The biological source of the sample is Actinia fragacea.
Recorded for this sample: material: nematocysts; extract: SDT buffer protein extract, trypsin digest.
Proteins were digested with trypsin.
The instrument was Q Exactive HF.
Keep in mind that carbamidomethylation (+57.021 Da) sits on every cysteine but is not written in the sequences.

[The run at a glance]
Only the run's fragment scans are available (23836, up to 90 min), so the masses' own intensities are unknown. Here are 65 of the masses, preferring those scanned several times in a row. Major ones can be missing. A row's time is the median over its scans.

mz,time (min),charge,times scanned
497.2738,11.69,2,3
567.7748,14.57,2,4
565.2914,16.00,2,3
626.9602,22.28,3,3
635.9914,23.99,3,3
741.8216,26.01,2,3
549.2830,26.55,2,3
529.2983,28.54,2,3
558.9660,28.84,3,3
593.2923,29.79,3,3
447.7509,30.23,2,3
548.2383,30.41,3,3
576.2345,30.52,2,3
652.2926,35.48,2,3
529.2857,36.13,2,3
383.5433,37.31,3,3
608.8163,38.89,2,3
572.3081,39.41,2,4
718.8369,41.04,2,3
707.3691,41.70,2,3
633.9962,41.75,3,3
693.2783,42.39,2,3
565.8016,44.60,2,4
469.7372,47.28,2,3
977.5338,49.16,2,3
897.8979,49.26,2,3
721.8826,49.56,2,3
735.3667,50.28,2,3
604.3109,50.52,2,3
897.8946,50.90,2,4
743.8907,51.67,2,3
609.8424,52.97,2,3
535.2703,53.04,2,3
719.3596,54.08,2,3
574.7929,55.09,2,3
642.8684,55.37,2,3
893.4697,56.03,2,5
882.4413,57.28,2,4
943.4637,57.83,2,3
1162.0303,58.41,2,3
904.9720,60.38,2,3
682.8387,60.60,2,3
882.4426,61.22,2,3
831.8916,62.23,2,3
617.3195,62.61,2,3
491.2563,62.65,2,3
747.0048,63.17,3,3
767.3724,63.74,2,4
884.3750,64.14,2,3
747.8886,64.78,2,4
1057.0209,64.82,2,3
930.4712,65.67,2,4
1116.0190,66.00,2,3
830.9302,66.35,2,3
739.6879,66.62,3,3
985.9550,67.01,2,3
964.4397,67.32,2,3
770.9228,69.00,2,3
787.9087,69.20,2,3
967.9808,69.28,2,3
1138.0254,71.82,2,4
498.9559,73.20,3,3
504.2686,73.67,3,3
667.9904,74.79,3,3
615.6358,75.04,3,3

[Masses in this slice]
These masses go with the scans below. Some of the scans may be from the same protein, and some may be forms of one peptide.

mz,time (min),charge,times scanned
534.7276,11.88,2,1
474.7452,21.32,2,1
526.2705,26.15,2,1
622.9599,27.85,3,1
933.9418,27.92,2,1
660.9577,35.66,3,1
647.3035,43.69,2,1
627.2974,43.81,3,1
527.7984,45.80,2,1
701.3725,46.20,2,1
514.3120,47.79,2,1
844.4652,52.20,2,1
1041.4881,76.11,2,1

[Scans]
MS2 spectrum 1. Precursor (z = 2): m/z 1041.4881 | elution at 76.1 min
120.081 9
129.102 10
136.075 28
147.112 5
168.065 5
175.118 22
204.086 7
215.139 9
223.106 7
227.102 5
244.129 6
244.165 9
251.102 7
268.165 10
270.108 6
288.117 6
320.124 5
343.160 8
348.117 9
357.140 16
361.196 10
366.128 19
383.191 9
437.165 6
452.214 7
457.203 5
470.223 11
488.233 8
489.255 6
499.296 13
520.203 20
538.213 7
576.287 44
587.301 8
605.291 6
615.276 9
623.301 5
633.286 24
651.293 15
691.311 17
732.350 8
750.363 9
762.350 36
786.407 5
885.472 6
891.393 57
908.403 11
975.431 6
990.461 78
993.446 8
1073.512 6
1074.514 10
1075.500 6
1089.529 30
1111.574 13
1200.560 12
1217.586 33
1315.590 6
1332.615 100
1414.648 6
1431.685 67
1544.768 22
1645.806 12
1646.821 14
Shortlist:
#1 YSDATLVDQVVEADSQWR | 99%
Protein: serine--tRNA ligase (LOC116300296, A0A6P8IA72, Actinia tenebrosa)
Assigned peaks:
120.081 9 ?
129.102 10 ?
136.075 28 immonium Y
147.112 5 ?
168.065 5 ?
175.118 22 y1
204.086 7 ?
215.139 9 int(TL)
223.106 7 a2
227.102 5 ?
244.129 6 ?
244.165 9 ?
251.102 7 b2
268.165 10 ?
270.108 6 int(DAT-H2O)
288.117 6 int(DAT)
320.124 5 ?
343.160 8 int(VDQ)
348.117 9 b3-H2O
357.140 16 ?
361.196 10 y2
366.128 19 b3
383.191 9 ?
437.165 6 b4
452.214 7 ?
457.203 5 ?
470.223 11 ?
488.233 8 ?
489.255 6 y3
499.296 13 ?
520.203 20 b5-H2O
538.213 7 b5
576.287 44 y4
587.301 8 ?
605.291 6 ?
615.276 9 ?
623.301 5 a6
633.286 24 b6-H2O
651.293 15 b6
691.311 17 y5
732.350 8 b7-H2O
750.363 9 b7
762.350 36 y6
786.407 5 ?
885.472 6 ?
891.393 57 y7
908.403 11 ?
975.431 6 b9-H2O
990.461 78 y8
993.446 8 b9
1073.512 6 ?
1074.514 10 b10-H2O
1075.500 6 b10-NH3
1089.529 30 y9
1111.574 13 ?
1200.560 12 y10-NH3
1217.586 33 y10
1315.590 6 y11-NH3
1332.615 100 y11
1414.648 6 y12-NH3
1431.685 67 y12
1544.768 22 y13
1645.806 12 y14
1646.821 14 y14 iso1

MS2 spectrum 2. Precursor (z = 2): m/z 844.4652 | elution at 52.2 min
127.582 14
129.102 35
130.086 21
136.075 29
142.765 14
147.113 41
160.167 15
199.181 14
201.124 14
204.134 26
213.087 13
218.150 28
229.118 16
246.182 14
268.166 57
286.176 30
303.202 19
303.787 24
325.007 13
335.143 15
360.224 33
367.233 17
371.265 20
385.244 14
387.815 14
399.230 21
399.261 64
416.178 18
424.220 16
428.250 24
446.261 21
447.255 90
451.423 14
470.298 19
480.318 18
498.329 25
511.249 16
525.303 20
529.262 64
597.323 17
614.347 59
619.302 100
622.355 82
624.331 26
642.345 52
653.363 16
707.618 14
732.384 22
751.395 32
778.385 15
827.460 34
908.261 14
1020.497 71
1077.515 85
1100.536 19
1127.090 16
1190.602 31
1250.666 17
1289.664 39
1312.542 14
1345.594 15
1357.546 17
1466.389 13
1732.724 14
Shortlist:
#1 ATIIVLGPGDEPPPPSK | 99%
Protein: Myoferlin-like (LOC116304566, A0A6P8ISL3, Actinia tenebrosa)
Assigned peaks:
127.582 14 ?
129.102 35 y1-H2O
130.086 21 y1-NH3
136.075 29 ?
142.765 14 ?
147.113 41 y1
160.167 15 ?
199.181 14 ?
201.124 14 ?
204.134 26 ?
213.087 13 ?
218.150 28 ?
229.118 16 ?
246.182 14 ?
268.166 57 b3-H2O
286.176 30 b3
303.202 19 ?
303.787 24 ?
325.007 13 ?
335.143 15 ?
360.224 33 ?
367.233 17 int(VLGP)
371.265 20 a4
385.244 14 ?
387.815 14 ?
399.230 21 ?
399.261 64 b4
416.178 18 ?
424.220 16 ?
428.250 24 y4
446.261 21 ?
447.255 90 ?
451.423 14 ?
470.298 19 ?
480.318 18 b5-H2O
498.329 25 b5
511.249 16 ?
525.303 20 y5
529.262 64 ?
597.323 17 ?
614.347 59 ?
619.302 100 ?
622.355 82 y6
624.331 26 ?
642.345 52 ?
653.363 16 ?
707.618 14 ?
732.384 22 ?
751.395 32 y7
778.385 15 ?
827.460 34 ?
908.261 14 ?
1020.497 71 y10
1077.515 85 y11
1100.536 19 ?
1127.090 16 ?
1190.602 31 y12
1250.666 17 ?
1289.664 39 y13
1312.542 14 ?
1345.594 15 ?
1357.546 17 ?
1466.389 13 ?
1732.724 14 ?

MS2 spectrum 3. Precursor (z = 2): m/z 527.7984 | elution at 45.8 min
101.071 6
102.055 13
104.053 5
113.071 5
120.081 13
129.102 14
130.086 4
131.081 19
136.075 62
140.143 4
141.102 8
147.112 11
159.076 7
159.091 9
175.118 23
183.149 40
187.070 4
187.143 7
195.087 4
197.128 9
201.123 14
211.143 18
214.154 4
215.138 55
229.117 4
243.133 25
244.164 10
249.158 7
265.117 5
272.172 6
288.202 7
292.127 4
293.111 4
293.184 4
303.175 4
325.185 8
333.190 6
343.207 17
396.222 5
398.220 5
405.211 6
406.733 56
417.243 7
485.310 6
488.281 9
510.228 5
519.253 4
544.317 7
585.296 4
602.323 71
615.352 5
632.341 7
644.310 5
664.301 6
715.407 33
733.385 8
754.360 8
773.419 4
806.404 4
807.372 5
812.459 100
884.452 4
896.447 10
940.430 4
Shortlist:
#1 LEPLNALER | 99%
Protein: Myoferlin-like (LOC116304566, A0A6P8ISL3, Actinia tenebrosa)
Assigned peaks:
101.071 6 ?
102.055 13 immonium E
104.053 5 ?
113.071 5 ?
120.081 13 ?
129.102 14 ?
130.086 4 ?
131.081 19 ?
136.075 62 ?
140.143 4 ?
141.102 8 ?
147.112 11 ?
159.076 7 ?
159.091 9 ?
175.118 23 y1
183.149 40 int(PL-CO)
187.070 4 ?
187.143 7 ?
195.087 4 ?
197.128 9 ?
201.123 14 ?
211.143 18 int(PL)
214.154 4 ?
215.138 55 a2
229.117 4 ?
243.133 25 b2
244.164 10 ?
249.158 7 ?
265.117 5 ?
272.172 6 ?
288.202 7 ?
292.127 4 ?
293.111 4 ?
293.184 4 ?
303.175 4 ?
325.185 8 int(PLN)
333.190 6 ?
343.207 17 ?
396.222 5 int(PLNA)
398.220 5 y7-NH3++
405.211 6 ?
406.733 56 y7++
417.243 7 y3
485.310 6 ?
488.281 9 y4
510.228 5 ?
519.253 4 ?
544.317 7 ?
585.296 4 y5-NH3
602.323 71 y5
615.352 5 ?
632.341 7 ?
644.310 5 ?
664.301 6 ?
715.407 33 y6
733.385 8 ?
754.360 8 ?
773.419 4 ?
806.404 4 ?
807.372 5 ?
812.459 100 y7
884.452 4 ?
896.447 10 ?
940.430 4 ?

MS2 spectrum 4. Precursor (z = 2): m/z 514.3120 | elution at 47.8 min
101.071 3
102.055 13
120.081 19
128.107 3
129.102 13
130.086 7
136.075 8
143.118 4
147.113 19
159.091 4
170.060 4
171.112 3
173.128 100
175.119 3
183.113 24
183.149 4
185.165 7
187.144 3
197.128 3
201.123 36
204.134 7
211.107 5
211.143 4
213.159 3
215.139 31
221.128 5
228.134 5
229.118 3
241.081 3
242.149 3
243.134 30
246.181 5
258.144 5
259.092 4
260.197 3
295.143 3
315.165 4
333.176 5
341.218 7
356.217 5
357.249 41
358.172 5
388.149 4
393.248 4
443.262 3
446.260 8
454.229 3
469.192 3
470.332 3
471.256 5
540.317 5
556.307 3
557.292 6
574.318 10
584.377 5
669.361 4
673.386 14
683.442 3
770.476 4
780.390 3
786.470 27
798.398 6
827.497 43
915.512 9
Shortlist:
#1 SLGSVNIPLK | 99%
Protein: Myoferlin-like (LOC116304566, A0A6P8ISL3, Actinia tenebrosa)
Assigned peaks:
101.071 3 ?
102.055 13 ?
120.081 19 ?
128.107 3 ?
129.102 13 y1-H2O
130.086 7 y1-NH3
136.075 8 ?
143.118 4 int(LG-CO)
147.113 19 y1
159.091 4 ?
170.060 4 ?
171.112 3 int(LG)
173.128 100 a2
175.119 3 ?
183.113 24 b2-H2O
183.149 4 int(IP-CO)
185.165 7 ?
187.144 3 ?
197.128 3 ?
201.123 36 b2
204.134 7 ?
211.107 5 ?
211.143 4 int(IP)
213.159 3 ?
215.139 31 ?
221.128 5 ?
228.134 5 int(NI)
229.118 3 ?
241.081 3 ?
242.149 3 ?
243.134 30 ?
246.181 5 ?
258.144 5 b3
259.092 4 ?
260.197 3 y2
295.143 3 ?
315.165 4 ?
333.176 5 ?
341.218 7 ?
356.217 5 ?
357.249 41 y3
358.172 5 int(GSVN)
388.149 4 ?
393.248 4 ?
443.262 3 ?
446.260 8 ?
454.229 3 ?
469.192 3 ?
470.332 3 y4
471.256 5 ?
540.317 5 ?
556.307 3 ?
557.292 6 ?
574.318 10 ?
584.377 5 y5
669.361 4 ?
673.386 14 ?
683.442 3 y6
770.476 4 y7
780.390 3 ?
786.470 27 ?
798.398 6 ?
827.497 43 y8
915.512 9 ?
Probably mixed in: EVEEFFVK, charge 2, m/z 513.76; its peaks: b2 229.12, y2 246.18, y3 393.25, y4 540.32, y5 669.36, y6 798.40

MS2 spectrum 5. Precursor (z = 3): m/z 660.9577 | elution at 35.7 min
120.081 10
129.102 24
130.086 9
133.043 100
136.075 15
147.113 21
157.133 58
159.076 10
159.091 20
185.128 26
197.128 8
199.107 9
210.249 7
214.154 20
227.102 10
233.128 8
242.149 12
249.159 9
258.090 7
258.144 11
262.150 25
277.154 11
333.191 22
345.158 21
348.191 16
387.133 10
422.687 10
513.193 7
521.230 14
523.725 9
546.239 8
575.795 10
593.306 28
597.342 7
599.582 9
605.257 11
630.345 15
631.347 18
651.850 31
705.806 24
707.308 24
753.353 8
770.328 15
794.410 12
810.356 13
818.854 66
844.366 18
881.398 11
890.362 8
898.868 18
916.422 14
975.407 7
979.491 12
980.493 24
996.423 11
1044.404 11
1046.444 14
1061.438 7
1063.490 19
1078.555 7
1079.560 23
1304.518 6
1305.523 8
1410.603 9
Shortlist:
#1 ALCPEGGGDKDAGCPYWK | 99%
Protein: Ectin-like (LOC116295699, A0A6P8HSU5, Actinia tenebrosa)
Assigned peaks:
120.081 10 ?
129.102 24 y1-H2O
130.086 9 y1-NH3
133.043 100 immonium C(cam)
136.075 15 immonium Y
147.113 21 y1
157.133 58 a2
159.076 10 ?
159.091 20 immonium W
185.128 26 b2
197.128 8 ?
199.107 9 ?
210.249 7 ?
214.154 20 ?
227.102 10 ?
233.128 8 ?
242.149 12 ?
249.159 9 ?
258.090 7 ?
258.144 11 ?
262.150 25 ?
277.154 11 ?
333.191 22 y2
345.158 21 b3
348.191 16 ?
387.133 10 int(CPE)
422.687 10 ?
513.193 7 int(PEGGGD)
521.230 14 ?
523.725 9 ?
546.239 8 y15+++
575.795 10 ?
593.306 28 y4
597.342 7 ?
599.582 9 y16+++
605.257 11 ?
630.345 15 ?
631.347 18 ?
651.850 31 ?
705.806 24 y13++
707.308 24 ?
753.353 8 ?
770.328 15 y14++
794.410 12 ?
810.356 13 y6
818.854 66 y15++
844.366 18 ?
881.398 11 y7
890.362 8 y16-NH3++
898.868 18 y16++
916.422 14 ?
975.407 7 ?
979.491 12 ?
980.493 24 ?
996.423 11 y8
1044.404 11 ?
1046.444 14 ?
1061.438 7 ?
1063.490 19 ?
1078.555 7 ?
1079.560 23 ?
1304.518 6 ?
1305.523 8 ?
1410.603 9 y13

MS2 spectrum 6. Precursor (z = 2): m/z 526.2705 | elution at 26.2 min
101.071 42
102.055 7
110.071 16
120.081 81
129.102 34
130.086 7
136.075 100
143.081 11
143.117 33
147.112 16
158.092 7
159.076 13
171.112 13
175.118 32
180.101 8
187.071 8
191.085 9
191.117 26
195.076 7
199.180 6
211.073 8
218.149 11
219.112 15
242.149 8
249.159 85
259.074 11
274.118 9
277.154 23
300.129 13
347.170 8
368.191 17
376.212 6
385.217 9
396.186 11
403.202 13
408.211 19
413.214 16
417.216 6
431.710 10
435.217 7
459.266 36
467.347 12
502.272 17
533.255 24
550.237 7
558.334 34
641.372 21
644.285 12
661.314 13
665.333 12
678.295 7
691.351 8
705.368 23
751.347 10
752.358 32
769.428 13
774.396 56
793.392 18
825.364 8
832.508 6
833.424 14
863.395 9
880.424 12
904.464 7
Shortlist:
#1 FAQM(+15.99)VGNIR | 99%
Protein: Ectin-like (LOC116295699, A0A6P8HSU5, Actinia tenebrosa)
Assigned peaks:
101.071 42 immonium Q
102.055 7 ?
110.071 16 ?
120.081 81 immonium F
129.102 34 ?
130.086 7 ?
136.075 100 ?
143.081 11 ?
143.117 33 ?
147.112 16 ?
158.092 7 y1-NH3
159.076 13 ?
171.112 13 ?
175.118 32 y1
180.101 8 ?
187.071 8 ?
191.085 9 ?
191.117 26 a2
195.076 7 ?
199.180 6 ?
211.073 8 ?
218.149 11 ?
219.112 15 b2
242.149 8 ?
249.159 85 ?
259.074 11 ?
274.118 9 ?
277.154 23 ?
300.129 13 ?
347.170 8 b3
368.191 17 ?
376.212 6 ?
385.217 9 y3-NH3
396.186 11 ?
403.202 13 ?
408.211 19 ?
413.214 16 ?
417.216 6 y7++
431.710 10 ?
435.217 7 ?
459.266 36 y4
467.347 12 ?
502.272 17 ?
533.255 24 ?
550.237 7 ?
558.334 34 y5
641.372 21 y6-CH4SO
644.285 12 ?
661.314 13 ?
665.333 12 ?
678.295 7 ?
691.351 8 ?
705.368 23 y6
751.347 10 ?
752.358 32 ?
769.428 13 y7-CH4SO
774.396 56 ?
793.392 18 ?
825.364 8 ?
832.508 6 ?
833.424 14 y7
863.395 9 ?
880.424 12 ?
904.464 7 y8

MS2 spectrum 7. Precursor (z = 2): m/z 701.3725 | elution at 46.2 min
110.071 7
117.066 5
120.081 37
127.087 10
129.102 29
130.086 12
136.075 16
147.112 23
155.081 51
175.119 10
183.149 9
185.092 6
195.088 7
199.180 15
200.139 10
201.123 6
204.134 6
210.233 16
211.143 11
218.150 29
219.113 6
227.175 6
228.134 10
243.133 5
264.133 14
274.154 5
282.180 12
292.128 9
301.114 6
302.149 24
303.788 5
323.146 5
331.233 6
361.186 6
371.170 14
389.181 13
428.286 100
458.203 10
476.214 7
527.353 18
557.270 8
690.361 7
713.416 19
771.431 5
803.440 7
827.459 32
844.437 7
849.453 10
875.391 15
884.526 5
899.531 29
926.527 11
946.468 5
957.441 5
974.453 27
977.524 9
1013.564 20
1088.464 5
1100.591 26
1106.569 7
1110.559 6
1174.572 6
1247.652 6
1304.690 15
Shortlist:
#1 PGFSSVNGEVPLAK | 99%
Protein: Myoferlin-like (LOC116304566, A0A6P8ISL3, Actinia tenebrosa)
Assigned peaks:
110.071 7 ?
117.066 5 ?
120.081 37 immonium F
127.087 10 a2
129.102 29 y1-H2O
130.086 12 y1-NH3
136.075 16 ?
147.112 23 y1
155.081 51 b2
175.119 10 ?
183.149 9 int(PL-CO)
185.092 6 ?
195.088 7 ?
199.180 15 ?
200.139 10 y2-H2O
201.123 6 y2-NH3
204.134 6 ?
210.233 16 ?
211.143 11 int(PL)
218.150 29 y2
219.113 6 ?
227.175 6 ?
228.134 10 ?
243.133 5 ?
264.133 14 ?
274.154 5 a3
282.180 12 int(PLA)
292.128 9 int(GFS)
301.114 6 int(NGE)
302.149 24 b3
303.788 5 ?
323.146 5 ?
331.233 6 y3
361.186 6 a4
371.170 14 b4-H2O
389.181 13 b4
428.286 100 y4
458.203 10 b5-H2O
476.214 7 b5
527.353 18 y5
557.270 8 b6-H2O
690.361 7 ?
713.416 19 y7
771.431 5 ?
803.440 7 ?
827.459 32 y8
844.437 7 ?
849.453 10 ?
875.391 15 b9
884.526 5 ?
899.531 29 ?
926.527 11 y9
946.468 5 ?
957.441 5 ?
974.453 27 b10
977.524 9 ?
1013.564 20 y10
1088.464 5 ?
1100.591 26 y11
1106.569 7 ?
1110.559 6 ?
1174.572 6 ?
1247.652 6 y12
1304.690 15 y13

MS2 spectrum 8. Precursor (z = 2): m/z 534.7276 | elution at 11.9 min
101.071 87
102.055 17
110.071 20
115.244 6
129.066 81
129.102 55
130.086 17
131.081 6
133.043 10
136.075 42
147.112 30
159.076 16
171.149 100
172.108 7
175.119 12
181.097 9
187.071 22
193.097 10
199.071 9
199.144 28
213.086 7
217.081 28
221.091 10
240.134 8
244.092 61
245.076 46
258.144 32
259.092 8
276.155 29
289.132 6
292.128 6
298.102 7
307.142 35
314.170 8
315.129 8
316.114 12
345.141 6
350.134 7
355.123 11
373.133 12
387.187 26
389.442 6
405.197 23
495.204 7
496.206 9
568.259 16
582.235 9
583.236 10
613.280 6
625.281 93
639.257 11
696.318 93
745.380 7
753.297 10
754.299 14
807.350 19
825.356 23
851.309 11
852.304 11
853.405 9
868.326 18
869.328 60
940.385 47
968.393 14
Shortlist:
#1 GADEAGYEEK | 99%
Protein: serine--tRNA ligase (LOC116300296, A0A6P8IA72, Actinia tenebrosa)
Assigned peaks:
101.071 87 a2
102.055 17 immonium E
110.071 20 ?
115.244 6 ?
129.066 81 b2
129.102 55 y1-H2O
130.086 17 y1-NH3
131.081 6 ?
133.043 10 ?
136.075 42 immonium Y
147.112 30 y1
159.076 16 int(AD-CO)
171.149 100 ?
172.108 7 ?
175.119 12 ?
181.097 9 ?
187.071 22 int(AD)
193.097 10 int(GY-CO)
199.071 9 ?
199.144 28 ?
213.086 7 ?
217.081 28 int(DE-CO)
221.091 10 int(GY)
240.134 8 ?
244.092 61 b3
245.076 46 int(DE)
258.144 32 y2-H2O
259.092 8 int(EE)
276.155 29 y2
289.132 6 ?
292.128 6 int(AGY)
298.102 7 int(ADE-H2O)
307.142 35 ?
314.170 8 ?
315.129 8 ?
316.114 12 int(ADE)
345.141 6 a4
350.134 7 int(GYE)
355.123 11 b4-H2O
373.133 12 b4
387.187 26 y3-H2O
389.442 6 ?
405.197 23 y3
495.204 7 ?
496.206 9 ?
568.259 16 y4
582.235 9 ?
583.236 10 ?
613.280 6 ?
625.281 93 y5
639.257 11 ?
696.318 93 y6
745.380 7 ?
753.297 10 ?
754.299 14 ?
807.350 19 y7-H2O
825.356 23 y7
851.309 11 ?
852.304 11 ?
853.405 9 ?
868.326 18 ?
869.328 60 ?
940.385 47 y8
968.393 14 ?

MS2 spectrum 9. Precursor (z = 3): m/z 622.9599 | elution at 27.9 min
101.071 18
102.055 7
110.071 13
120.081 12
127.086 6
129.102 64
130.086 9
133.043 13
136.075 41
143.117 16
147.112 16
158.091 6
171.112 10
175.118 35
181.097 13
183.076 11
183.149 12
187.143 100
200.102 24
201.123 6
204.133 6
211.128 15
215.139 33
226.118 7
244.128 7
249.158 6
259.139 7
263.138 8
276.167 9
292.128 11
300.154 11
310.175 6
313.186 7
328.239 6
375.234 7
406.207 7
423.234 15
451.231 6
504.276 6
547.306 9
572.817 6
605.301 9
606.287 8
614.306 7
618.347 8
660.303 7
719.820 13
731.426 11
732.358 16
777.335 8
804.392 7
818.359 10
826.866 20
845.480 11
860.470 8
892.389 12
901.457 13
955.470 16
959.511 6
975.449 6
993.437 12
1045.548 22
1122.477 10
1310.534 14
Shortlist:
#1 TLVDKGMETCNNEVTR | 99%
Protein: serine--tRNA ligase (LOC116300296, A0A6P8IA72, Actinia tenebrosa)
Assigned peaks:
101.071 18 ?
102.055 7 immonium E
110.071 13 ?
120.081 12 ?
127.086 6 ?
129.102 64 ?
130.086 9 ?
133.043 13 immonium C(cam)
136.075 41 ?
143.117 16 ?
147.112 16 ?
158.091 6 y1-NH3
171.112 10 ?
175.118 35 y1
181.097 13 ?
183.076 11 ?
183.149 12 ?
187.143 100 a2
200.102 24 ?
201.123 6 ?
204.133 6 ?
211.128 15 ?
215.139 33 b2
226.118 7 ?
244.128 7 y4-NH3++
249.158 6 ?
259.139 7 y2-NH3
263.138 8 ?
276.167 9 y2
292.128 11 ?
300.154 11 ?
310.175 6 ?
313.186 7 ?
328.239 6 ?
375.234 7 y3
406.207 7 ?
423.234 15 ?
451.231 6 ?
504.276 6 y4
547.306 9 ?
572.817 6 ?
605.301 9 ?
606.287 8 ?
614.306 7 ?
618.347 8 ?
660.303 7 ?
719.820 13 y12++
731.426 11 ?
732.358 16 y6
777.335 8 y13++
804.392 7 ?
818.359 10 y14-NH3++
826.866 20 y14++
845.480 11 ?
860.470 8 ?
892.389 12 y7
901.457 13 ?
955.470 16 ?
959.511 6 ?
975.449 6 ?
993.437 12 y8
1045.548 22 ?
1122.477 10 y9
1310.534 14 y11

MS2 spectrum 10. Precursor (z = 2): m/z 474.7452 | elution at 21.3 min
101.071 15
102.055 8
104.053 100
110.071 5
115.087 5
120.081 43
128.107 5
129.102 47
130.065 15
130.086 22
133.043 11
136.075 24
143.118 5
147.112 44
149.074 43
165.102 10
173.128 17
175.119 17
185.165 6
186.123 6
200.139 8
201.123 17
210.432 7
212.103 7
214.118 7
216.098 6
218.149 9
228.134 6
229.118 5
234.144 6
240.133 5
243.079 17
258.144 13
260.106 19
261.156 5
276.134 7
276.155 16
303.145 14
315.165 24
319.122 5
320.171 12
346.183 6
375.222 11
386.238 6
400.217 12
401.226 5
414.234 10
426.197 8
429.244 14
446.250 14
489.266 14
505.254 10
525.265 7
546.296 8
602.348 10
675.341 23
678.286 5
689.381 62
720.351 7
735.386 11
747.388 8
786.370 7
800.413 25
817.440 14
Shortlist:
#1 MQSLNVEK | 99%
Protein: serine--tRNA ligase (LOC116300296, A0A6P8IA72, Actinia tenebrosa)
Assigned peaks:
101.071 15 immonium Q
102.055 8 immonium E
104.053 100 immonium M
110.071 5 ?
115.087 5 ?
120.081 43 ?
128.107 5 ?
129.102 47 y1-H2O
130.065 15 ?
130.086 22 y1-NH3
133.043 11 ?
136.075 24 ?
143.118 5 ?
147.112 44 y1
149.074 43 ?
165.102 10 ?
173.128 17 ?
175.119 17 ?
185.165 6 ?
186.123 6 ?
200.139 8 ?
201.123 17 ?
210.432 7 ?
212.103 7 ?
214.118 7 ?
216.098 6 ?
218.149 9 ?
228.134 6 ?
229.118 5 ?
234.144 6 ?
240.133 5 ?
243.079 17 b2-NH3
258.144 13 y2-H2O
260.106 19 b2
261.156 5 ?
276.134 7 ?
276.155 16 y2
303.145 14 ?
315.165 24 int(SLN)
319.122 5 ?
320.171 12 ?
346.183 6 ?
375.222 11 y3
386.238 6 ?
400.217 12 y7-H2O++
401.226 5 ?
414.234 10 int(SLNV)
426.197 8 ?
429.244 14 ?
446.250 14 ?
489.266 14 y4
505.254 10 ?
525.265 7 ?
546.296 8 ?
602.348 10 y5
675.341 23 ?
678.286 5 ?
689.381 62 y6
720.351 7 ?
735.386 11 ?
747.388 8 ?
786.370 7 ?
800.413 25 y7-NH3
817.440 14 y7

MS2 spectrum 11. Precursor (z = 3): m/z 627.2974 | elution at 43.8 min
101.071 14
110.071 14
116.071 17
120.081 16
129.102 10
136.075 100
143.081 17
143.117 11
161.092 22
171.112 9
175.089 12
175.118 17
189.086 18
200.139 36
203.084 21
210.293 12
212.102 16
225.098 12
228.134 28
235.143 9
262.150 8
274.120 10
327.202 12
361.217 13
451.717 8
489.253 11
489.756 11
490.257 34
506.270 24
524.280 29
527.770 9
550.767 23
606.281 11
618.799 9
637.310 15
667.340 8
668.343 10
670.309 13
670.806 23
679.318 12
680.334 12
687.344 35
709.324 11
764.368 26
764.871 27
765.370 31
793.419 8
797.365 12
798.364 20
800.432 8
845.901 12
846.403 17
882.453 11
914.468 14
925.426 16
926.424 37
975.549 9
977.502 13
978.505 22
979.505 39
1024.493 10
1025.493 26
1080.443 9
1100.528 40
Shortlist:
#1 HSPWSGQGENLYYVSR | 99%
Protein: Ectin-like (LOC116295699, A0A6P8HSU5, Actinia tenebrosa)
Assigned peaks:
101.071 14 immonium Q
110.071 14 immonium H
116.071 17 ?
120.081 16 ?
129.102 10 ?
136.075 100 immonium Y
143.081 17 ?
143.117 11 ?
161.092 22 ?
171.112 9 ?
175.089 12 ?
175.118 17 y1
189.086 18 ?
200.139 36 ?
203.084 21 ?
210.293 12 ?
212.102 16 ?
225.098 12 b2
228.134 28 ?
235.143 9 ?
262.150 8 y2
274.120 10 ?
327.202 12 ?
361.217 13 y3
451.717 8 ?
489.253 11 ?
489.756 11 ?
490.257 34 ?
506.270 24 y4-H2O
524.280 29 y4
527.770 9 ?
550.767 23 y9++
606.281 11 y10-NH3++
618.799 9 ?
637.310 15 ?
667.340 8 ?
668.343 10 ?
670.309 13 y5-NH3
670.806 23 ?
679.318 12 ?
680.334 12 ?
687.344 35 y5
709.324 11 ?
764.368 26 ?
764.871 27 ?
765.370 31 ?
793.419 8 ?
797.365 12 ?
798.364 20 ?
800.432 8 y6
845.901 12 ?
846.403 17 ?
882.453 11 ?
914.468 14 y7
925.426 16 ?
926.424 37 ?
975.549 9 ?
977.502 13 ?
978.505 22 ?
979.505 39 ?
1024.493 10 ?
1025.493 26 y8-H2O
1080.443 9 b10
1100.528 40 y9

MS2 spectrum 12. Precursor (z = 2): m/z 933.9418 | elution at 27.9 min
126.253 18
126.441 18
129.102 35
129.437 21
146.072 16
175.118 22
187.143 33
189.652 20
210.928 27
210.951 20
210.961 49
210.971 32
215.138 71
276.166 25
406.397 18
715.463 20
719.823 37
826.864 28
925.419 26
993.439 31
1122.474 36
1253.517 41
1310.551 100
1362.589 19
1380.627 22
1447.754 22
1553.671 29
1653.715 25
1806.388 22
The same neutral mass as scan 9, in a different charge state and at about the same time. Shared peaks include scan 9's b2, y1, y2, y8, y9, y11, y12++ and y14++.
Shortlist:
#1 TLVDKGMETCNNEVTR | 99%
Protein: serine--tRNA ligase (LOC116300296, A0A6P8IA72, Actinia tenebrosa)
Assigned peaks:
126.253 18 ?
126.441 18 ?
129.102 35 ?
129.437 21 ?
146.072 16 ?
175.118 22 y1
187.143 33 a2
189.652 20 ?
210.928 27 ?
210.951 20 ?
210.961 49 ?
210.971 32 ?
215.138 71 b2
276.166 25 y2
406.397 18 ?
715.463 20 ?
719.823 37 y12++
826.864 28 y14++
925.419 26 precursor-NH3++
993.439 31 y8
1122.474 36 y9
1253.517 41 y10
1310.551 100 y11
1362.589 19 ?
1380.627 22 ?
1447.754 22 ?
1553.671 29 y13
1653.715 25 ?
1806.388 22 ?

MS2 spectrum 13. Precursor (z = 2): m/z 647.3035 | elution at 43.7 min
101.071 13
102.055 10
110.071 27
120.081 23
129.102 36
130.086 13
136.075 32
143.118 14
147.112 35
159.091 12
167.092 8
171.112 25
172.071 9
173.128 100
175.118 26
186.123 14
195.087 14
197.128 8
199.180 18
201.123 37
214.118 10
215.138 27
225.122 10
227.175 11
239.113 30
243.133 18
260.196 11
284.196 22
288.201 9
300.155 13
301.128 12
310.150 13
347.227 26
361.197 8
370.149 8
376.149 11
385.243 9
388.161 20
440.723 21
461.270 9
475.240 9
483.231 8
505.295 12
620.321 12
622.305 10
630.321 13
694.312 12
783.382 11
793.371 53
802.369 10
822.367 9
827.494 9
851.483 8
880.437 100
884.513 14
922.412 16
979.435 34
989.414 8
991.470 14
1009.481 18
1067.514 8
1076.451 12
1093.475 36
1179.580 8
Shortlist:
#1 SLNGEGNFNWR | 99%
Protein: Myoferlin-like (LOC116304566, A0A6P8ISL3, Actinia tenebrosa)
Assigned peaks:
101.071 13 ?
102.055 10 immonium E
110.071 27 ?
120.081 23 immonium F
129.102 36 ?
130.086 13 ?
136.075 32 ?
143.118 14 ?
147.112 35 ?
159.091 12 immonium W
167.092 8 ?
171.112 25 ?
172.071 9 ?
173.128 100 a2
175.118 26 y1
186.123 14 ?
195.087 14 ?
197.128 8 ?
199.180 18 ?
201.123 37 b2
214.118 10 ?
215.138 27 ?
225.122 10 ?
227.175 11 ?
239.113 30 ?
243.133 18 ?
260.196 11 ?
284.196 22 ?
288.201 9 ?
300.155 13 ?
301.128 12 ?
310.150 13 ?
347.227 26 ?
361.197 8 y2
370.149 8 ?
376.149 11 ?
385.243 9 ?
388.161 20 ?
440.723 21 ?
461.270 9 ?
475.240 9 y3
483.231 8 ?
505.295 12 ?
620.321 12 ?
622.305 10 y4
630.321 13 ?
694.312 12 ?
783.382 11 ?
793.371 53 y6
802.369 10 ?
822.367 9 ?
827.494 9 ?
851.483 8 ?
880.437 100 ?
884.513 14 ?
922.412 16 y7
979.435 34 y8
989.414 8 ?
991.470 14 ?
1009.481 18 ?
1067.514 8 ?
1076.451 12 y9-NH3
1093.475 36 y9
1179.580 8 ?

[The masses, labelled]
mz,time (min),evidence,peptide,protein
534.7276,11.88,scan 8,GADEAGYEEK,serine--tRNA ligase (A0A6P8IA72)
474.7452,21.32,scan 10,MQSLNVEK,serine--tRNA ligase (A0A6P8IA72)
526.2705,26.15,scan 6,FAQM(+15.99)VGNIR,Ectin-like (A0A6P8HSU5)
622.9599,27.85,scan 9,TLVDKGMETCNNEVTR,serine--tRNA ligase (A0A6P8IA72)
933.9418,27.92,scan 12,TLVDKGMETCNNEVTR,serine--tRNA ligase (A0A6P8IA72)
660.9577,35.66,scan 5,ALCPEGGGDKDAGCPYWK,Ectin-like (A0A6P8HSU5)
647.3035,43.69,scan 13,SLNGEGNFNWR,Myoferlin-like (A0A6P8ISL3)
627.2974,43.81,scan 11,HSPWSGQGENLYYVSR,Ectin-like (A0A6P8HSU5)
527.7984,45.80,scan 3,LEPLNALER,Myoferlin-like (A0A6P8ISL3)
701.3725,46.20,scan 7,PGFSSVNGEVPLAK,Myoferlin-like (A0A6P8ISL3)
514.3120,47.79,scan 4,SLGSVNIPLK,Myoferlin-like (A0A6P8ISL3)
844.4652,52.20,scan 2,ATIIVLGPGDEPPPPSK,Myoferlin-like (A0A6P8ISL3)
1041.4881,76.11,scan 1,YSDATLVDQVVEADSQWR,serine--tRNA ligase (A0A6P8IA72)

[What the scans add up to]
- Scans 1, 8, 9, 10 and 12: 4 peptides of serine--tRNA ligase (LOC116300296, A0A6P8IA72, Actinia tenebrosa). These scans cover residues 27-44, 109-124, 254-263 and 503-510 of its 510 residues.
- Scans 2, 3, 4, 7 and 13: 5 peptides of Myoferlin-like (LOC116304566, A0A6P8ISL3, Actinia tenebrosa). These scans cover residues 82-91, 325-341, 636-644, 868-881 and 1811-1821 of its 2026 residues.
- Scans 5, 6 and 11: 3 peptides of Ectin-like (LOC116295699, A0A6P8HSU5, Actinia tenebrosa). These scans cover residues 44-61, 148-163 and 247-255 of its 264 residues.